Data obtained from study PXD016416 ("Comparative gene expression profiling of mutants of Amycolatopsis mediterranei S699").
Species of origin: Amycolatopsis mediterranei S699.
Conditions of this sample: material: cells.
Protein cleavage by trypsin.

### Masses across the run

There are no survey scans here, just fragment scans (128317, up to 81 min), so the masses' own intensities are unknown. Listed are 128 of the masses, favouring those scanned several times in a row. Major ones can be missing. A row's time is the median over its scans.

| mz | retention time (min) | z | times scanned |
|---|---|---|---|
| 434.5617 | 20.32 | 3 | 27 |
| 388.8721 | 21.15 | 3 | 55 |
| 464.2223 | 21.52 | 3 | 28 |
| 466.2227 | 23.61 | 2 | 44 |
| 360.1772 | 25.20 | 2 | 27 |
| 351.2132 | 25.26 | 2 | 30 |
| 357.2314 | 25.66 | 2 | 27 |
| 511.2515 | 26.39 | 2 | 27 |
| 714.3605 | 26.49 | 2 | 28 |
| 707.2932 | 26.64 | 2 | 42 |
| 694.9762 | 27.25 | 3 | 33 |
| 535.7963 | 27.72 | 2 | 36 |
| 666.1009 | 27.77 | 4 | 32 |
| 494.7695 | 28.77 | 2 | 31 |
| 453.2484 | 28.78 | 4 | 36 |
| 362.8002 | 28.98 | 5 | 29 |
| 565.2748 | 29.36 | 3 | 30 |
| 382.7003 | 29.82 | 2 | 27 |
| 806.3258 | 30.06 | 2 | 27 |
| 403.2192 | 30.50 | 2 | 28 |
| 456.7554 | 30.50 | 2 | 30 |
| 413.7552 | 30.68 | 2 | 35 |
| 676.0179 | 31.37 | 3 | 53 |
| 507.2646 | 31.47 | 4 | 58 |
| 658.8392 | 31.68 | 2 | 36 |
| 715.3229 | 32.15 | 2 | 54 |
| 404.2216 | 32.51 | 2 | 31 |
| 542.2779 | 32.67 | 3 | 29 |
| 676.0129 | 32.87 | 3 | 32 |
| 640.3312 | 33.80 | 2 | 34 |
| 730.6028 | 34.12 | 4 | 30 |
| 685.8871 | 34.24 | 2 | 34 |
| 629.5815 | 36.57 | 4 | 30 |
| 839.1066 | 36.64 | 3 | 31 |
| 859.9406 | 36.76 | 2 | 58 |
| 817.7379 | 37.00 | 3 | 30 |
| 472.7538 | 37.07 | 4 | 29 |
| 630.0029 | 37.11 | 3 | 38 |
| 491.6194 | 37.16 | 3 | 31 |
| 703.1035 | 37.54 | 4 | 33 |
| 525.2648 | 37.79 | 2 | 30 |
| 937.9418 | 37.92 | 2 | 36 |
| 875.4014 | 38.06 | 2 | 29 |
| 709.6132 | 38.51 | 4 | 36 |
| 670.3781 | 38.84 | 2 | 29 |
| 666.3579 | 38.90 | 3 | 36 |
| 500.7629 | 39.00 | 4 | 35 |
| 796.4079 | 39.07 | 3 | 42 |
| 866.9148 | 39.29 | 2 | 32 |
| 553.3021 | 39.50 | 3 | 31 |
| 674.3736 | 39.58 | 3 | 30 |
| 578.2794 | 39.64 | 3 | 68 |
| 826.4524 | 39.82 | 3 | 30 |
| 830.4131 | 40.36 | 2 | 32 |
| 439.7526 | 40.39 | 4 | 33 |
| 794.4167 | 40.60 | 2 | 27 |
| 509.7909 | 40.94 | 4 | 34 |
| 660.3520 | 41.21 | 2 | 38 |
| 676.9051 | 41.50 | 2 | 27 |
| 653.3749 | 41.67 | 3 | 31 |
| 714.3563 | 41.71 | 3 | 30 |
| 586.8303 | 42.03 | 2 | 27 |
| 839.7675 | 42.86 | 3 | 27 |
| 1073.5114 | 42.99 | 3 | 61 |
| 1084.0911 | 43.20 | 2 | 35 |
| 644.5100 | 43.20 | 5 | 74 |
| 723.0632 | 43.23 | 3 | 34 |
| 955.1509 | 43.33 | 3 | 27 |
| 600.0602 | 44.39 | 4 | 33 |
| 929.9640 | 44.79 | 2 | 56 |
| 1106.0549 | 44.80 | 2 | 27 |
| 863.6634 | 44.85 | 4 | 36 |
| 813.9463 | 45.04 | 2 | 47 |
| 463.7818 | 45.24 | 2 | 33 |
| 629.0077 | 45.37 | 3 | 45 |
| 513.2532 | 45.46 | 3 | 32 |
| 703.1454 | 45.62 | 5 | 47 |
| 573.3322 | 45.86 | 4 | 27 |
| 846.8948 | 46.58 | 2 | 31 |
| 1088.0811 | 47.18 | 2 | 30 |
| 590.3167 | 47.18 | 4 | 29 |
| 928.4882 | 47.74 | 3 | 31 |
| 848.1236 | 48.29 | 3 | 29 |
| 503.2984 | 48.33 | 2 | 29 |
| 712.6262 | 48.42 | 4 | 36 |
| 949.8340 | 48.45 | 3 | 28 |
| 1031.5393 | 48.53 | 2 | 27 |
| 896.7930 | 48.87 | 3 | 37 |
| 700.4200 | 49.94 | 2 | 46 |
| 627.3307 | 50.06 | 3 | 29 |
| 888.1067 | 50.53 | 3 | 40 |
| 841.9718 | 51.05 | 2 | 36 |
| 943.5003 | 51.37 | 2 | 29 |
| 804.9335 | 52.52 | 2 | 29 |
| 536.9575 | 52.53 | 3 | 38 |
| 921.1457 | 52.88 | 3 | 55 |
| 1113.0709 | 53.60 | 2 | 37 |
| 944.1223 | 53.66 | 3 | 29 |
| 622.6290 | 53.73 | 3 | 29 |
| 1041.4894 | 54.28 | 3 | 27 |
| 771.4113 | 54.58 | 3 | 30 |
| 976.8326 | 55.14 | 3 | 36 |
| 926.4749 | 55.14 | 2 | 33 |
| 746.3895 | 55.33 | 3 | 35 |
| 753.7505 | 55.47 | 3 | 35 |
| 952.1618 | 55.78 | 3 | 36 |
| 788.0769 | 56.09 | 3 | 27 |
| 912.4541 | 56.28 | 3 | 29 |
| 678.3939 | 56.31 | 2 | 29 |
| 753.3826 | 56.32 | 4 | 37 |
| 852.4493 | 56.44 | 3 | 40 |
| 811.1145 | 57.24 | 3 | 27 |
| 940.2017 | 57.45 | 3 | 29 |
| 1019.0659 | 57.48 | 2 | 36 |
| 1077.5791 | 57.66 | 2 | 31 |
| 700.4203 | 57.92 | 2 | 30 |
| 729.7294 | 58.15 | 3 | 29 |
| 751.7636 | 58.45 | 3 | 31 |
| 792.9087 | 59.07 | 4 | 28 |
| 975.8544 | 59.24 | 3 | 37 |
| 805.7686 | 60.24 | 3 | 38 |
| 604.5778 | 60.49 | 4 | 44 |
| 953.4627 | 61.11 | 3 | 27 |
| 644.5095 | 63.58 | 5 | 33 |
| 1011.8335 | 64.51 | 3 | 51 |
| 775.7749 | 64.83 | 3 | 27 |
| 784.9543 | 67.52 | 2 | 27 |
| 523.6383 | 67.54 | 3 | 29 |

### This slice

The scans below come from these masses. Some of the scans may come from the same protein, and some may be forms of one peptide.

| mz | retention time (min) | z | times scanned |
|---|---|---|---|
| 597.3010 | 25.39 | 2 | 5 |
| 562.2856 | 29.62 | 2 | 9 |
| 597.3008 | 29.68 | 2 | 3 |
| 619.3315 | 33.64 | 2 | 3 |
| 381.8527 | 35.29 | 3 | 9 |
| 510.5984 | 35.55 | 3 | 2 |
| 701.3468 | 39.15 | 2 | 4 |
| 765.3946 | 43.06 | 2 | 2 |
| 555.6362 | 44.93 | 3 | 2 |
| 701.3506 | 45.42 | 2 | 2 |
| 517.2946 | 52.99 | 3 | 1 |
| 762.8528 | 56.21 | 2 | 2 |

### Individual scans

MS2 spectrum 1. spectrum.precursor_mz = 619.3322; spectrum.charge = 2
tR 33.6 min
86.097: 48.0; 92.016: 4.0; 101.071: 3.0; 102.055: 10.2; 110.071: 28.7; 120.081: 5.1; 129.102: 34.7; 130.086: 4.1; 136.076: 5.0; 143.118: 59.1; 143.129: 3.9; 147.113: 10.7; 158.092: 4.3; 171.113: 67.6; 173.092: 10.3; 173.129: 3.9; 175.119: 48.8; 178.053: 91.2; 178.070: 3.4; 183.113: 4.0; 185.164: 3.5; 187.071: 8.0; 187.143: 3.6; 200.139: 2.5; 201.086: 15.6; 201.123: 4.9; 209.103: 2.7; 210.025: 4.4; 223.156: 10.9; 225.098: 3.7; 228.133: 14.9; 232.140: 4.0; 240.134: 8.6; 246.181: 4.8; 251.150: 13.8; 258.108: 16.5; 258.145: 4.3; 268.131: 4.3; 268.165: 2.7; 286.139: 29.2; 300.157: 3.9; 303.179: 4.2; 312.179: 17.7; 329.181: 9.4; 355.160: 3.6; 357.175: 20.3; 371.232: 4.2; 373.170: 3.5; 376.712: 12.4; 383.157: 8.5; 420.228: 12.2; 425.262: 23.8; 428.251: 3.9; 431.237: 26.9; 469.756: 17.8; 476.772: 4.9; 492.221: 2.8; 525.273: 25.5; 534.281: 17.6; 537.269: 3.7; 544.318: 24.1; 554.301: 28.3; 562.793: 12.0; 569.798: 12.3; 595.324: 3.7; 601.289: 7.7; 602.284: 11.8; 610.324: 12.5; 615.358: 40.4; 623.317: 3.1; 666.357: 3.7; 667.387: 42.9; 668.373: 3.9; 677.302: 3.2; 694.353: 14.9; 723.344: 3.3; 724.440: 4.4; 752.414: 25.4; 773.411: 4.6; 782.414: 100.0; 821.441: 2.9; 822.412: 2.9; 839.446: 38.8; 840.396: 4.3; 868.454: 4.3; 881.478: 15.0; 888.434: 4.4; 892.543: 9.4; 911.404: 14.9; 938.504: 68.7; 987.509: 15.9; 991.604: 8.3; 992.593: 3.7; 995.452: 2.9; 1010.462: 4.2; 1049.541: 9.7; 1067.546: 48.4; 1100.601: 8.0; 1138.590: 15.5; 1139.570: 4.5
Annotated peaks:
mz,ion
175.119,y1
312.179,y2
425.262,y3
554.301,y4
667.387,y5
782.414,y6
881.478,y7
938.504,y8
469.756,y8 2+
1067.546,y9
534.281,y9 2+
1138.590,y10
569.798,y10 2+
171.113,b2
300.157,b3
357.175,b4
158.092,y1-NH3
537.269,y4-NH3
1049.541,y9-H2O
525.273,y9-H2O 2+
666.357,b7-H2O
143.118,a2
329.181,a4
610.324,prec-H2O 2+
173.092,int(AE-CO)
187.071,int(EG)
201.086,int(AE)
223.156,int(IH-CO)
251.150,int(IH)
258.108,int(AEG)
268.131,int(EGV-H2O)
286.139,int(EGV)
86.097,imm L/I
102.055,imm E
110.071,imm H
Possible peptides:
1. VAEGVDLEIHR (confidence 0.99)
Protein: Protein translocase subunit SecA (secA, A0A9R0NSB5)

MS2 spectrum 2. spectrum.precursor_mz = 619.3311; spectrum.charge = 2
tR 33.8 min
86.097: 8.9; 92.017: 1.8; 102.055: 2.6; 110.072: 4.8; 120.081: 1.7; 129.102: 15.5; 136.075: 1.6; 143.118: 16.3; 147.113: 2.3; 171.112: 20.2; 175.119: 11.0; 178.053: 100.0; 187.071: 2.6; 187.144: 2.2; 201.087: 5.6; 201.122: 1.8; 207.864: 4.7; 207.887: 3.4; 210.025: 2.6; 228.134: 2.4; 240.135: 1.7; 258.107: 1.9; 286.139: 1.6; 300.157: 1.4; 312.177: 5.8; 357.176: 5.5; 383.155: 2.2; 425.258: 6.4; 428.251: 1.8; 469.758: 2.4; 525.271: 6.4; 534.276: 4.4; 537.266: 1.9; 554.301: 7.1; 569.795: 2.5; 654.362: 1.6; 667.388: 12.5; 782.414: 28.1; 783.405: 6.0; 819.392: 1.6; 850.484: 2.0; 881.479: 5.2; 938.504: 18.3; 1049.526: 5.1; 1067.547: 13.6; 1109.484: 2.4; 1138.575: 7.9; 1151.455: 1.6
The same precursor as scan 1 and at about the same time. Recurring here: that scan's y6, y7, y8, y8 2+, y9, y9 2+, y10 and y10 2+.
Annotated peaks:
mz,ion
175.119,y1
312.177,y2
425.258,y3
554.301,y4
667.388,y5
782.414,y6
881.479,y7
938.504,y8
469.758,y8 2+
1067.547,y9
534.276,y9 2+
1138.575,y10
569.795,y10 2+
171.112,b2
300.157,b3
357.176,b4
1049.526,y9-H2O
525.271,y9-H2O 2+
143.118,a2
187.071,int(EG)
201.087,int(AE)
258.107,int(AEG)
286.139,int(EGV)
86.097,imm L/I
102.055,imm E
110.072,imm H
Possible peptides:
1. VAEGVDLEIHR (confidence 0.99)
Protein: Protein translocase subunit SecA (secA, A0A9R0NSB5)

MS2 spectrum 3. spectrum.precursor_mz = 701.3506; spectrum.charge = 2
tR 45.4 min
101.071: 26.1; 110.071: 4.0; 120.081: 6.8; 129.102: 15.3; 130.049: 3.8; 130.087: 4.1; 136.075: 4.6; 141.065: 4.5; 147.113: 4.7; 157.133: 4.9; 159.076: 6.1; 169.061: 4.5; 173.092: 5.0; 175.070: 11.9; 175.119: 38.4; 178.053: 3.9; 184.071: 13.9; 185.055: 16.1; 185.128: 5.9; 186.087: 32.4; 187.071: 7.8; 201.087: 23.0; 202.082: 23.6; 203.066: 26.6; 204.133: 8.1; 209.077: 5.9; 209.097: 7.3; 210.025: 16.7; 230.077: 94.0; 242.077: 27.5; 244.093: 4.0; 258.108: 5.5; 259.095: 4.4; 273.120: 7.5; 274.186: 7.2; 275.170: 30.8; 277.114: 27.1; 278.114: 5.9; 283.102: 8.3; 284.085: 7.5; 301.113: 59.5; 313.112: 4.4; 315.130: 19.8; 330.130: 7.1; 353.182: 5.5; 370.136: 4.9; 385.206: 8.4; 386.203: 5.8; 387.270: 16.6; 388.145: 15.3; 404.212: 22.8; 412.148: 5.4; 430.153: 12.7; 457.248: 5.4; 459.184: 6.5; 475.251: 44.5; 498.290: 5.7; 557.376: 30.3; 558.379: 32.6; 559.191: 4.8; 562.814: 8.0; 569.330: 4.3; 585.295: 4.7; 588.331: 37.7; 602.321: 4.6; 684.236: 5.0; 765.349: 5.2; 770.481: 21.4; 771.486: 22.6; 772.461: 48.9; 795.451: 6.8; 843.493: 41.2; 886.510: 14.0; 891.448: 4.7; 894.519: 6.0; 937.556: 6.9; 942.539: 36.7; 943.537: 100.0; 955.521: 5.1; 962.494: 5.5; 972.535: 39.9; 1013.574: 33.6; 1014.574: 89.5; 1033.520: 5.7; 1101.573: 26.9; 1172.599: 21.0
Annotated peaks:
mz,ion
147.113,y1
204.133,y2
275.170,y3
404.212,y4
475.251,y5
588.331,y6
772.461,y8
843.493,y9
972.535,y10
1101.573,y11
1172.599,y12
230.077,b2
301.113,b3
430.153,b4
559.191,b5
129.102,y1-H2O
130.087,y1-NH3
386.203,y4-H2O
457.248,y5-H2O
955.521,y10-NH3
283.102,b3-H2O
284.085,b3-NH3
412.148,b4-H2O
684.236,b7-NH3
202.082,a2
273.120,a3
258.108,int(EAG)
330.130,int(AEE)
385.206,int(EAAI)
Possible peptides:
1. NDAEEAAIIAEAGK (confidence 0.90)
Protein: Protein translocase subunit SecA (secA, A0A9R0NSB5)

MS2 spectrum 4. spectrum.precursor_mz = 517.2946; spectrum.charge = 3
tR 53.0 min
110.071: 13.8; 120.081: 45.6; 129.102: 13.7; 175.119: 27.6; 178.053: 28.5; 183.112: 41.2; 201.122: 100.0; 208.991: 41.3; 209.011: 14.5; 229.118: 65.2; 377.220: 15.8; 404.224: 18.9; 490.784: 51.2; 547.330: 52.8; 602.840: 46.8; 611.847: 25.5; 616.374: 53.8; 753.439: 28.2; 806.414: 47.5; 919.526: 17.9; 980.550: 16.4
Annotated peaks:
mz,ion
175.119,y1
404.224,y4
616.374,y6
753.439,y7
377.220,y7 2+
980.550,y10
490.784,y10 2+
547.330,y11 2+
611.847,y12 2+
229.118,b2
602.840,y12-H2O 2+
201.122,a2
110.071,imm H
Possible peptides:
1. EVVELGGLHVIGTAR (confidence 0.99)
Protein: Protein translocase subunit SecA (secA, A0A9R0NSB5)

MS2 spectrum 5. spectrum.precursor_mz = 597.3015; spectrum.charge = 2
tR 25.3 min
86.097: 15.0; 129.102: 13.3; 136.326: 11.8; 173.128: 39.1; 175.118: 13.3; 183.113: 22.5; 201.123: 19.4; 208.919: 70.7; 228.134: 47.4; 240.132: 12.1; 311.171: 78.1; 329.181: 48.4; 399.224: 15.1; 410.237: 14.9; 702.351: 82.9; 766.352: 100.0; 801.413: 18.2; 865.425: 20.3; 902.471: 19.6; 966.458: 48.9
Annotated peaks:
mz,ion
175.118,y1
766.352,y7
865.425,y8
966.458,y9
228.134,b3
329.181,b4
702.351,y7-CH4SO
801.413,y8-CH4SO
902.471,y9-CH4SO
311.171,b4-H2O
410.237,b5-H2O
173.128,int(VT-CO)
183.113,int(VT-H2O)
201.123,int(VT)
Possible peptides:
1. GAVTVSTQM[+15.9949]AGR (confidence 0.90)
Protein: Protein translocase subunit SecA (secA, A0A9R0NSB5)

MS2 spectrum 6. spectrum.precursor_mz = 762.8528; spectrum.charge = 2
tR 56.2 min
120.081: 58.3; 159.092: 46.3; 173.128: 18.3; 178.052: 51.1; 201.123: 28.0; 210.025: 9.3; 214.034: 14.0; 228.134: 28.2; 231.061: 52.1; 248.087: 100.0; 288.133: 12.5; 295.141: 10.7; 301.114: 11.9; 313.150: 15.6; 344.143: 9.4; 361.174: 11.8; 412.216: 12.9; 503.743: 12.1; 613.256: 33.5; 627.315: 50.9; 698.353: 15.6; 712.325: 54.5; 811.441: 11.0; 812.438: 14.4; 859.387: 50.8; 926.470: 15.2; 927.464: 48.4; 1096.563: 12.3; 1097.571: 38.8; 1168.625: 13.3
Annotated peaks:
mz,ion
248.087,y2
361.174,y3
301.114,b3
613.256,b7
712.325,b8
859.387,b9
231.061,y2-NH3
344.143,y3-NH3
173.128,int(SL-CO)
201.123,int(SL)
228.134,int(LN)
295.141,int(FF)
313.150,int(PGSA)
412.216,int(PGSAV)
120.081,imm F
Possible peptides:
1. QGDPGSAVFFASLND (confidence 0.90)
Protein: Protein translocase subunit SecA (secA, A0A9R0NSB5)

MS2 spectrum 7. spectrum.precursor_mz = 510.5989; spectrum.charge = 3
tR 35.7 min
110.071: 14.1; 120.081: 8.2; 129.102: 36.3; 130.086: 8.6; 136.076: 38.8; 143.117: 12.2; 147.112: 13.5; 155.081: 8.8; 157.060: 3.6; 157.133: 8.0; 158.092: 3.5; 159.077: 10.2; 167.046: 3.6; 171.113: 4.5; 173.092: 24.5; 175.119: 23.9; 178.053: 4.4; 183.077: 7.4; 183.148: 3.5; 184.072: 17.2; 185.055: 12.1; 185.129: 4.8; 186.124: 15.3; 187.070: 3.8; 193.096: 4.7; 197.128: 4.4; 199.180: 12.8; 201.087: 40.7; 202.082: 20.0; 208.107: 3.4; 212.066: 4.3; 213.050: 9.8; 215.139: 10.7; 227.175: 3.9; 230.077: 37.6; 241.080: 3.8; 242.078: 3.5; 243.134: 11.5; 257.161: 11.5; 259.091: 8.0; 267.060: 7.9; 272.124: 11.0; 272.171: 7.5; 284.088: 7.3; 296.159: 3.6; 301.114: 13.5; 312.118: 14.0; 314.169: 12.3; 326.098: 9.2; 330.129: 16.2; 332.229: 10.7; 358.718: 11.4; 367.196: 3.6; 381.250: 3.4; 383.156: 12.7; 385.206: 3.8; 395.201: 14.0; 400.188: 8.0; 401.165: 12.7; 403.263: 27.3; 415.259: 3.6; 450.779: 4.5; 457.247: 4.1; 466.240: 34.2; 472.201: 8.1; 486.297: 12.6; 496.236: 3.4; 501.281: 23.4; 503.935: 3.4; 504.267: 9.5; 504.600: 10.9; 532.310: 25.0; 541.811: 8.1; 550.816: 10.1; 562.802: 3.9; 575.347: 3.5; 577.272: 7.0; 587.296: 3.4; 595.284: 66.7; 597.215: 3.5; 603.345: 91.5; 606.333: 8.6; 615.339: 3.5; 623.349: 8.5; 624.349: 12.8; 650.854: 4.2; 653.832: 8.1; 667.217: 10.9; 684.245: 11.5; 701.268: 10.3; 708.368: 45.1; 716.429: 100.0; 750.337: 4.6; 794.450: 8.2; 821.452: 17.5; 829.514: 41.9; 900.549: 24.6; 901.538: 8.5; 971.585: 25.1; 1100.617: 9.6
Relative to scan 3, this peptide measures about 128.09 Da heavier. Shared peaks include that scan's b2, b3 and y1. Shifted by that mass: that scan's y2 to 332.229 (y3 here), y3 to 403.263 (y4 here), y4 to 532.310 (y5 here), y5 to 603.345 (y6 here), y6 to 716.429 (y7 here).
Annotated peaks:
mz,ion
147.112,y1
332.229,y3
403.263,y4
532.310,y5
603.345,y6
716.429,y7
358.718,y7 2+
829.514,y8
415.259,y8 2+
900.549,y9
450.779,y9 2+
971.585,y10
486.297,y10 2+
550.816,y11 2+
615.339,y12 2+
650.854,y13 2+
708.368,y14 2+
230.077,b2
301.114,b3
701.268,b7
129.102,y1-H2O
130.086,y1-NH3
541.811,y11-H2O 2+
606.333,y12-H2O 2+
212.066,b2-H2O
213.050,b2-NH3
284.088,b3-NH3
684.245,b7-NH3
202.082,a2
157.133,int(AI-CO)
159.077,int(DA-CO)
173.092,int(AE-CO)
183.077,int(AE-H2O)
185.129,int(AI)
186.124,int(GK)
187.070,int(DA)
199.180,int(II-CO)
201.087,int(AE)
227.175,int(II)
241.080,int(EE-H2O)
257.161,int(AGK)
259.091,int(EE)
272.124,int(EAA)
296.159,int(IAE-H2O)
312.118,int(AEE-H2O)
314.169,int(IAE)
330.129,int(AEE)
385.206,int(EAAI)
401.165,int(AEEA)
Possible peptides:
1. NDAEEAAIIAEAGKK (confidence 0.99)
Protein: Protein translocase subunit SecA (secA, A0A9R0NSB5)

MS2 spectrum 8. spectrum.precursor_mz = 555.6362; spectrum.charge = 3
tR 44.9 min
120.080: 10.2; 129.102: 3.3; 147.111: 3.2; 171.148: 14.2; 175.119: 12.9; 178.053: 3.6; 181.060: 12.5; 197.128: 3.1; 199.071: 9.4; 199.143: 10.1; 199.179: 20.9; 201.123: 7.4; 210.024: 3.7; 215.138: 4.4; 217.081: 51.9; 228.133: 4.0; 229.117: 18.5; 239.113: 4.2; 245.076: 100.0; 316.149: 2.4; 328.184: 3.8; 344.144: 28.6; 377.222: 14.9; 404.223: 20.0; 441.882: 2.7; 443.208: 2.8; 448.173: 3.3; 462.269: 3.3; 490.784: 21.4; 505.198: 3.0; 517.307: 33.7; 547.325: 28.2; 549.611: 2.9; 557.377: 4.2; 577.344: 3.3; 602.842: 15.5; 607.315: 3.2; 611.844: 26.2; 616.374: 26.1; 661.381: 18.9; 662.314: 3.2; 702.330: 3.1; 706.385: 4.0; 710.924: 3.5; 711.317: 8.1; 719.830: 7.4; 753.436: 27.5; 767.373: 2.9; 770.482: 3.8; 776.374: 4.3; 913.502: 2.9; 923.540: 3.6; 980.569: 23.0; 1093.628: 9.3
Compared with scan 4, the neutral mass is about 115.02 Da heavier. Shared peaks include scan 4's y4, y6, y7, y7 2+, y10, y10 2+, y11 2+ and y12 2+. Moved by the same mass: scan 4's b2 to 344.144 (b3 here).
Annotated peaks:
mz,ion
175.119,y1
404.223,y4
517.307,y5
616.374,y6
753.436,y7
377.222,y7 2+
923.540,y9
462.269,y9 2+
980.569,y10
490.784,y10 2+
547.325,y11 2+
611.844,y12 2+
661.381,y13 2+
245.076,b2
344.144,b3
443.208,b4
602.842,y12-H2O 2+
217.081,a2
316.149,a3
171.148,int(VV-CO)
199.143,int(VV)
201.123,int(EV-CO)
228.133,int(LGG)
229.117,int(EV)
328.184,int(EVV)
Possible peptides:
1. DEVVELGGLHVIGTAR (confidence 0.99)
Protein: Protein translocase subunit SecA (secA, A0A9R0NSB5)

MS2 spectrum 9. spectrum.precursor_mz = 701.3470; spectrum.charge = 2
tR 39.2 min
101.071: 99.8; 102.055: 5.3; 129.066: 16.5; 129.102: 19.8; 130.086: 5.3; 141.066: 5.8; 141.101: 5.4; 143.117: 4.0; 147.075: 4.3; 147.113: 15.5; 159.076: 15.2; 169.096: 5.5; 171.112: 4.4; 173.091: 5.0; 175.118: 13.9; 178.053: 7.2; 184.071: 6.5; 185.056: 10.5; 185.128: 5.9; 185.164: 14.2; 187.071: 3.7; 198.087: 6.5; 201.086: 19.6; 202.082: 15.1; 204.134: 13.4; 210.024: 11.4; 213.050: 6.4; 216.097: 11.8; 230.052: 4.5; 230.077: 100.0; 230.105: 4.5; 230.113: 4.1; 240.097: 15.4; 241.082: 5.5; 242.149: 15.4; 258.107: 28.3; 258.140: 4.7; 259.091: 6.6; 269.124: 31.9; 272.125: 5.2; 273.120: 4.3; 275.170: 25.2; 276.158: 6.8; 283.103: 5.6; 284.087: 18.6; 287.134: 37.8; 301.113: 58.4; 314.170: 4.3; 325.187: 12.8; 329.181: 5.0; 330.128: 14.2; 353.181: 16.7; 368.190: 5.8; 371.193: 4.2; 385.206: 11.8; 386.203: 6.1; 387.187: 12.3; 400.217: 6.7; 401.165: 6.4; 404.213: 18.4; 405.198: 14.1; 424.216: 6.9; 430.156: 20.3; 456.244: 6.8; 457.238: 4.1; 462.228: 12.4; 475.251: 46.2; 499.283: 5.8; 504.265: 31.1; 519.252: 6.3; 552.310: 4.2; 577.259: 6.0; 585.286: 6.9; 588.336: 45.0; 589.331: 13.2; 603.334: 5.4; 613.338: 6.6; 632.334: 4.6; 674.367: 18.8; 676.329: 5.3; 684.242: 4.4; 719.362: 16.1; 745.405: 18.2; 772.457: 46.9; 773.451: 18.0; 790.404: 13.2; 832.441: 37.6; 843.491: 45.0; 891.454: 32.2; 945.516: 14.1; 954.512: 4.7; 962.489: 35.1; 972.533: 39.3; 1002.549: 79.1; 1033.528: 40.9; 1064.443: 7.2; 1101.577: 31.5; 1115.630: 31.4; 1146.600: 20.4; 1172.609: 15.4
The same precursor as scan 3, but 6 min earlier. The peaks in common include that scan's y4, y5, y6, y8, y9, y10, y11 and y12.
Annotated peaks:
mz,ion
147.113,y1
204.134,y2
275.170,y3
404.213,y4
475.251,y5
588.336,y6
772.457,y8
843.491,y9
972.533,y10
1101.577,y11
1172.609,y12
230.077,b2
301.113,b3
430.156,b4
129.102,y1-H2O
130.086,y1-NH3
386.203,y4-H2O
387.187,y4-NH3
457.238,y5-H2O
213.050,b2-NH3
283.103,b3-H2O
284.087,b3-NH3
684.242,b7-NH3
202.082,a2
273.120,a3
240.097,int(EAG-H2O)
258.107,int(EAG)
272.125,int(EAA)
314.170,int(IAE)
330.128,int(AEE)
385.206,int(EAAI)
401.165,int(AEEA)
102.055,imm E
Possible peptides:
1. NDAEEAAIIAEAGK (confidence 0.99)
Protein: Protein translocase subunit SecA (secA, A0A9R0NSB5)
Probably co-isolated: ASQLGLSAAVVEEK/2 at m/z 701.38, with b2 159.076, b3 287.134, b4 400.217, y3 405.198, y4 504.265, y5 603.334, y6 674.367, y7 745.405, y8 832.441, y10 1002.549, y11 1115.630

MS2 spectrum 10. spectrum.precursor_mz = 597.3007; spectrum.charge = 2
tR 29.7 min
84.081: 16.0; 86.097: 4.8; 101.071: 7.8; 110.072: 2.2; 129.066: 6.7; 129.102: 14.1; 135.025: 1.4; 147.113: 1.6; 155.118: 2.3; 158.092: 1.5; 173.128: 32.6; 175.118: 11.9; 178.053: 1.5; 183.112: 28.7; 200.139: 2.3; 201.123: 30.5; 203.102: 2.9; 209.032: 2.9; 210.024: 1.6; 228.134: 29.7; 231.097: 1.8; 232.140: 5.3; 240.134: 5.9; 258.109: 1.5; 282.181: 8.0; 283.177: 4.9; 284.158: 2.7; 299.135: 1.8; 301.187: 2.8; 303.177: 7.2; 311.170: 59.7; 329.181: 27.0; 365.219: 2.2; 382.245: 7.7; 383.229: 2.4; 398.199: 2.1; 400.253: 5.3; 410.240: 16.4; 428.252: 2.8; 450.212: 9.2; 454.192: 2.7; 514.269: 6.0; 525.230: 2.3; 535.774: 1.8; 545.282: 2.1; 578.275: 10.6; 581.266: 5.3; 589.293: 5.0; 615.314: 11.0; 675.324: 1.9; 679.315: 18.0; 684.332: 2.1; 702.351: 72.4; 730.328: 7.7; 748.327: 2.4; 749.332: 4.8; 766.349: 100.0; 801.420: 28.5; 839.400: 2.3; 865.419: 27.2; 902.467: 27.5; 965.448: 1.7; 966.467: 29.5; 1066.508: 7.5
Same precursor as scan 5, but 4 min later. Shared peaks include that scan's b3, b4, y1, y7, y8 and y9.
Annotated peaks:
mz,ion
175.118,y1
232.140,y2
303.177,y3
450.212,y4
578.275,y5
679.315,y6
766.349,y7
865.419,y8
966.467,y9
129.066,b2
228.134,b3
329.181,b4
428.252,b5
158.092,y1-NH3
514.269,y5-CH4SO
702.351,y7-CH4SO
801.420,y8-CH4SO
902.467,y9-CH4SO
311.170,b4-H2O
410.240,b5-H2O
101.071,a2
200.139,a3
301.187,a4
400.253,a5
173.128,int(VT-CO)
183.112,int(VT-H2O)
201.123,int(VT)
Possible peptides:
1. GAVTVSTQM[+15.9949]AGR (confidence 0.99)
Protein: Protein translocase subunit SecA (secA, A0A9R0NSB5)

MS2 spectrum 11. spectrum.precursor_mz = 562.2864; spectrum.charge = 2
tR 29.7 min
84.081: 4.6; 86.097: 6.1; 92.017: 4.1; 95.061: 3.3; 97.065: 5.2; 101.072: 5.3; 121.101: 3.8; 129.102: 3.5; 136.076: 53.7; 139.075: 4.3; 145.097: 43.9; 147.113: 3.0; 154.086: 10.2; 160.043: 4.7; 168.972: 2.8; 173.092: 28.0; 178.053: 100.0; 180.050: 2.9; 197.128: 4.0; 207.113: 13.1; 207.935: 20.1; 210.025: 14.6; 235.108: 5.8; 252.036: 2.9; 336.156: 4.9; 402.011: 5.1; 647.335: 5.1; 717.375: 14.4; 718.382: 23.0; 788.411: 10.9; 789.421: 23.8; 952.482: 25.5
Annotated peaks:
mz,ion
147.113,y1
717.375,y6
788.411,y7
173.092,b2
336.156,b3
129.102,y1-H2O
145.097,a2
84.081,imm K-NH3
86.097,imm L/I
101.072,imm Q
136.076,imm Y
Possible peptides:
1. TAYAAEQLEK (confidence 0.90)
Protein: Protein translocase subunit SecA (secA, A0A9R0NSB5)

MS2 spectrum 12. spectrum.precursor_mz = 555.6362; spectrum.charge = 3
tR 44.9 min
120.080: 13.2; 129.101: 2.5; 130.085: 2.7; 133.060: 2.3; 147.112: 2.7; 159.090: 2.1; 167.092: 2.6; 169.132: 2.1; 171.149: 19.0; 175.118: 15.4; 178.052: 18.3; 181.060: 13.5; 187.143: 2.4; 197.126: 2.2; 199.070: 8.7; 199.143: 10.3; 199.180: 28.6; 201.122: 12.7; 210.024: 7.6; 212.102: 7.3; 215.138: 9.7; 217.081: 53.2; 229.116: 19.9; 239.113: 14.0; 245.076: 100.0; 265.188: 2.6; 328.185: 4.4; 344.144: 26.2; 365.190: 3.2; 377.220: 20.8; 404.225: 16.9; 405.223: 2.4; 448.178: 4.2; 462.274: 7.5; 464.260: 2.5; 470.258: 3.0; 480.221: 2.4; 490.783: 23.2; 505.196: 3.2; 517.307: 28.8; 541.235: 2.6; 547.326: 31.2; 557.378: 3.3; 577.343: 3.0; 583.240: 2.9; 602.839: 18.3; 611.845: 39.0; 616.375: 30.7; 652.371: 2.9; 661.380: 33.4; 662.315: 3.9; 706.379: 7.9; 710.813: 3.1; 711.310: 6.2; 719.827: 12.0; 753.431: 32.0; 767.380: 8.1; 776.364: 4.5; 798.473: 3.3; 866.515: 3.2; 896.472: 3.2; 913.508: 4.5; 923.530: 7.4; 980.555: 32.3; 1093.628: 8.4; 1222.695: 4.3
The same precursor as scan 8 and at about the same time. Shared peaks include scan 8's y7 2+, y9, y9 2+, y10, y10 2+, y11 2+, y12 2+ and y13 2+.
Annotated peaks:
mz,ion
175.118,y1
404.225,y4
517.307,y5
616.375,y6
753.431,y7
377.220,y7 2+
866.515,y8
923.530,y9
462.274,y9 2+
980.555,y10
490.783,y10 2+
547.326,y11 2+
1222.695,y12
611.845,y12 2+
661.380,y13 2+
245.076,b2
344.144,b3
602.839,y12-H2O 2+
652.371,y13-H2O 2+
217.081,a2
171.149,int(VV-CO)
199.143,int(VV)
201.122,int(EV-CO)
229.116,int(EV)
328.185,int(EVV)
365.190,int(GGLH)
Possible peptides:
1. DEVVELGGLHVIGTAR (confidence 0.99)
Protein: Protein translocase subunit SecA (secA, A0A9R0NSB5)

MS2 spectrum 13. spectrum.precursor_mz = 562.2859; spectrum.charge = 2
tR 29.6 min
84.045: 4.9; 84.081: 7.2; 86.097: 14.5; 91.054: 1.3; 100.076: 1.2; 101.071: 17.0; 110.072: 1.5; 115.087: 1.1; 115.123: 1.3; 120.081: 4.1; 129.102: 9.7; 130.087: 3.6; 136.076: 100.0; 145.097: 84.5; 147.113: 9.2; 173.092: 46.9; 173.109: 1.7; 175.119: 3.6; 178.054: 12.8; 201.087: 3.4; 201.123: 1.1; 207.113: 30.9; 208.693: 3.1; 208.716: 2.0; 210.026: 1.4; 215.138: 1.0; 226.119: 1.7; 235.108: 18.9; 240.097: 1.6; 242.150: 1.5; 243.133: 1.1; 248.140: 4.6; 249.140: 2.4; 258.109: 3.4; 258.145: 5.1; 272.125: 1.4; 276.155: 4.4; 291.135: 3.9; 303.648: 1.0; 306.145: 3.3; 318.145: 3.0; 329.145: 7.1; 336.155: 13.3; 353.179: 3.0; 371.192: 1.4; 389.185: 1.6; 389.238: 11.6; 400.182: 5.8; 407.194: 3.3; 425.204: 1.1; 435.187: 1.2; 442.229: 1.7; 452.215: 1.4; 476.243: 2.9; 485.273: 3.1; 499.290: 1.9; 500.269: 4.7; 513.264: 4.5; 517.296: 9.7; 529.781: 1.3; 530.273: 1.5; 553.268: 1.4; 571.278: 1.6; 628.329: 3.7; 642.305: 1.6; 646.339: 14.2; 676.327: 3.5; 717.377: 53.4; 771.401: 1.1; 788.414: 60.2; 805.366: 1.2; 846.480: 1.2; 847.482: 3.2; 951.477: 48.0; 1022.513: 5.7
Same precursor as scan 11 and at about the same time. The peaks in common include scan 11's b2, b3, y1, y6 and y7.
Annotated peaks:
mz,ion
147.113,y1
276.155,y2
389.238,y3
517.296,y4
646.339,y5
717.377,y6
788.414,y7
951.477,y8
476.243,y8 2+
1022.513,y9
173.092,b2
336.155,b3
407.194,b4
129.102,y1-H2O
130.087,y1-NH3
258.145,y2-H2O
499.290,y4-H2O
500.269,y4-NH3
628.329,y5-H2O
318.145,b3-H2O
389.185,b4-H2O
145.097,a2
201.087,int(AE)
207.113,int(AY-CO)
215.138,int(LE-CO)
235.108,int(AY)
240.097,int(EQ-H2O)
242.150,int(QL)
243.133,int(LE)
258.109,int(EQ)
272.125,int(AAE)
306.145,int(AYA)
329.145,int(AEQ)
353.179,int(EQL-H2O)
371.192,int(EQL)
400.182,int(AAEQ)
435.187,int(YAAE)
442.229,int(AEQL)
84.045,imm E-H2O
84.081,imm K-NH3
86.097,imm L/I
101.071,imm Q
136.076,imm Y
Possible peptides:
1. TAYAAEQLEK (confidence 0.99)
Protein: Protein translocase subunit SecA (secA, A0A9R0NSB5)

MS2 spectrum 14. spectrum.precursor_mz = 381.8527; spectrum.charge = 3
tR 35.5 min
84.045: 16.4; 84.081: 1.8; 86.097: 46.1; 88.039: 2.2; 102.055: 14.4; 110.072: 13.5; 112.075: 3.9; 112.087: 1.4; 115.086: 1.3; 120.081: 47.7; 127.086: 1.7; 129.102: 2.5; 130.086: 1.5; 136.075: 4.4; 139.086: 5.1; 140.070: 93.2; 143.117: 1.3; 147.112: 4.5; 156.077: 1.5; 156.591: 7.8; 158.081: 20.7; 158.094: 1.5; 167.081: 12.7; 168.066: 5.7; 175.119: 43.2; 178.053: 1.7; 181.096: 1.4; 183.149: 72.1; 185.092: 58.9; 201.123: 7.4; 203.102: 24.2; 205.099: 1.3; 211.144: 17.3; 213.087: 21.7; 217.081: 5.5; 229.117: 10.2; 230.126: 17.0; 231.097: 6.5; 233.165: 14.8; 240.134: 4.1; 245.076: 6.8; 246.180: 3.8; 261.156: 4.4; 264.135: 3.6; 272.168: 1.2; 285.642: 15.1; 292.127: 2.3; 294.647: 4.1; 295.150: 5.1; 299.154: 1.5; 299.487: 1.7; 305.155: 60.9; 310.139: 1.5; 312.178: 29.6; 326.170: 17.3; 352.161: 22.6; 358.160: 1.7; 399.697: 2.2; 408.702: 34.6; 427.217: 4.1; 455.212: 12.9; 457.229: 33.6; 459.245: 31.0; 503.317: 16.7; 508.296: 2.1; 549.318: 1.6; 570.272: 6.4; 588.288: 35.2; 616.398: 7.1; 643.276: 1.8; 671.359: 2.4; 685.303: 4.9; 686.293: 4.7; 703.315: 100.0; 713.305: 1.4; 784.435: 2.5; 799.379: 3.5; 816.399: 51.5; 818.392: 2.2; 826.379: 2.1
Annotated peaks:
mz,ion
175.119,y1
312.178,y2
156.591,y2 2+
459.245,y3
230.126,y3 2+
588.288,y4
294.647,y4 2+
703.315,y5
352.161,y5 2+
816.399,y6
408.702,y6 2+
457.229,y7 2+
305.155,y7 3+
231.097,b2
685.303,b6
158.094,y1-NH3
295.150,y2-NH3
570.272,y4-H2O
285.642,y4-H2O 2+
686.293,y5-NH3
799.379,y6-NH3
399.697,y6-H2O 2+
213.087,b2-H2O
310.139,b3-H2O
102.055,a1
203.102,a2
183.149,int(PL-CO)
201.123,int(LD-CO)
211.144,int(PL)
217.081,int(DE-CO)
229.117,int(LD)
245.076,int(DE)
326.170,int(PLD)
358.160,int(LDE)
427.217,int(TPLD)
455.212,int(PLDE)
84.045,imm E-H2O
86.097,imm L/I
88.039,imm D
110.072,imm H
112.087,imm R-NH3
120.081,imm F
Possible peptides:
1. ETPLDEFHR (confidence 0.99)
Protein: Protein translocase subunit SecA (secA, A0A9R0NSB5)

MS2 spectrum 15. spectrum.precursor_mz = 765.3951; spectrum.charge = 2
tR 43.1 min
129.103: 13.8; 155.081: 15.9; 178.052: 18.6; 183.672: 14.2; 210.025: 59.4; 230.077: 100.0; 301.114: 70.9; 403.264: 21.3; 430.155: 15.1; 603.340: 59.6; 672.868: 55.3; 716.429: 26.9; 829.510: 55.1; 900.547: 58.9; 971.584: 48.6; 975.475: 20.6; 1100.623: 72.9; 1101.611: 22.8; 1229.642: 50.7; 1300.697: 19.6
Same neutral mass as scan 7, at another charge, but 7 min later. The peaks in common include scan 7's b2, b3, y4, y6, y7, y8, y9 and y10.
Annotated peaks:
mz,ion
403.264,y4
603.340,y6
716.429,y7
829.510,y8
900.547,y9
971.584,y10
1100.623,y11
1300.697,y13
230.077,b2
301.114,b3
430.155,b4
129.103,y1-H2O
Possible peptides:
1. NDAEEAAIIAEAGKK (confidence 0.99)
Protein: Protein translocase subunit SecA (secA, A0A9R0NSB5)

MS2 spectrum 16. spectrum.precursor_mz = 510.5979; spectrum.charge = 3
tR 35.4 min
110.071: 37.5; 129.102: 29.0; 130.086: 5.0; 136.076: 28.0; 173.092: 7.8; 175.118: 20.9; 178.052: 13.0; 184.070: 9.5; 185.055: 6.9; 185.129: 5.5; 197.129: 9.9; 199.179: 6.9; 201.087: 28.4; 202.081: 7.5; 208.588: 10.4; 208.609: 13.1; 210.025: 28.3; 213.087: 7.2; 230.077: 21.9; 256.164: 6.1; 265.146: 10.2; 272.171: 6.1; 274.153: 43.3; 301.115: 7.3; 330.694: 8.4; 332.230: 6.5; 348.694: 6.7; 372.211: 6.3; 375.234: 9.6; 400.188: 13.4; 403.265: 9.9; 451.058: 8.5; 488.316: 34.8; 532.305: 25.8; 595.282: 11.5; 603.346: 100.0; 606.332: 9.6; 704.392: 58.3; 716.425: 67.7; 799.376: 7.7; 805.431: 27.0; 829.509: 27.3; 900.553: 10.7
The same precursor as scan 7 and at about the same time. Shared peaks include scan 7's b3, y3, y4, y5, y6, y7, y8 and y9.
Annotated peaks:
mz,ion
332.230,y3
403.265,y4
532.305,y5
603.346,y6
716.425,y7
829.509,y8
900.553,y9
230.077,b2
301.115,b3
129.102,y1-H2O
130.086,y1-NH3
606.332,y12-H2O 2+
202.081,a2
256.164,int(AAI)
Possible peptides:
1. NDAEEAAIIAEAGKK (confidence 0.99)
Protein: Protein translocase subunit SecA (secA, A0A9R0NSB5)

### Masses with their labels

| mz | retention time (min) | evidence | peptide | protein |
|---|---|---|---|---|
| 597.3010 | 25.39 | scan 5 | GAVTVSTQM[+15.9949]AGR | secA |
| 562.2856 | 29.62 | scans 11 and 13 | TAYAAEQLEK | secA |
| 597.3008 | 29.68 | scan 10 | GAVTVSTQM[+15.9949]AGR | secA |
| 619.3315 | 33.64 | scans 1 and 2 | VAEGVDLEIHR | secA |
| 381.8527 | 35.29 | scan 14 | ETPLDEFHR | secA |
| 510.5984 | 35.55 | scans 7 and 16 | NDAEEAAIIAEAGKK | secA |
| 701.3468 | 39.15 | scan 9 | NDAEEAAIIAEAGK | secA |
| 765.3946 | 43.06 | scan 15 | NDAEEAAIIAEAGKK | secA |
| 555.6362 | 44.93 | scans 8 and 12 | DEVVELGGLHVIGTAR | secA |
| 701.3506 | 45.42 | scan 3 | NDAEEAAIIAEAGK | secA |
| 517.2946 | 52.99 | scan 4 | EVVELGGLHVIGTAR | secA |
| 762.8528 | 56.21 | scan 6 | QGDPGSAVFFASLND | secA |

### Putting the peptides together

- Scans 1, 2, 3, 4, 5, 6, 7, 8, 9, 10, 11, 12, 13, 14, 15 and 16: 9 peptides of Protein translocase subunit SecA (secA, A0A9R0NSB5). These scans cover residues 472-498, 513-528, 545-559, 597-607, 633-642 and 699-707 of its 779 residues.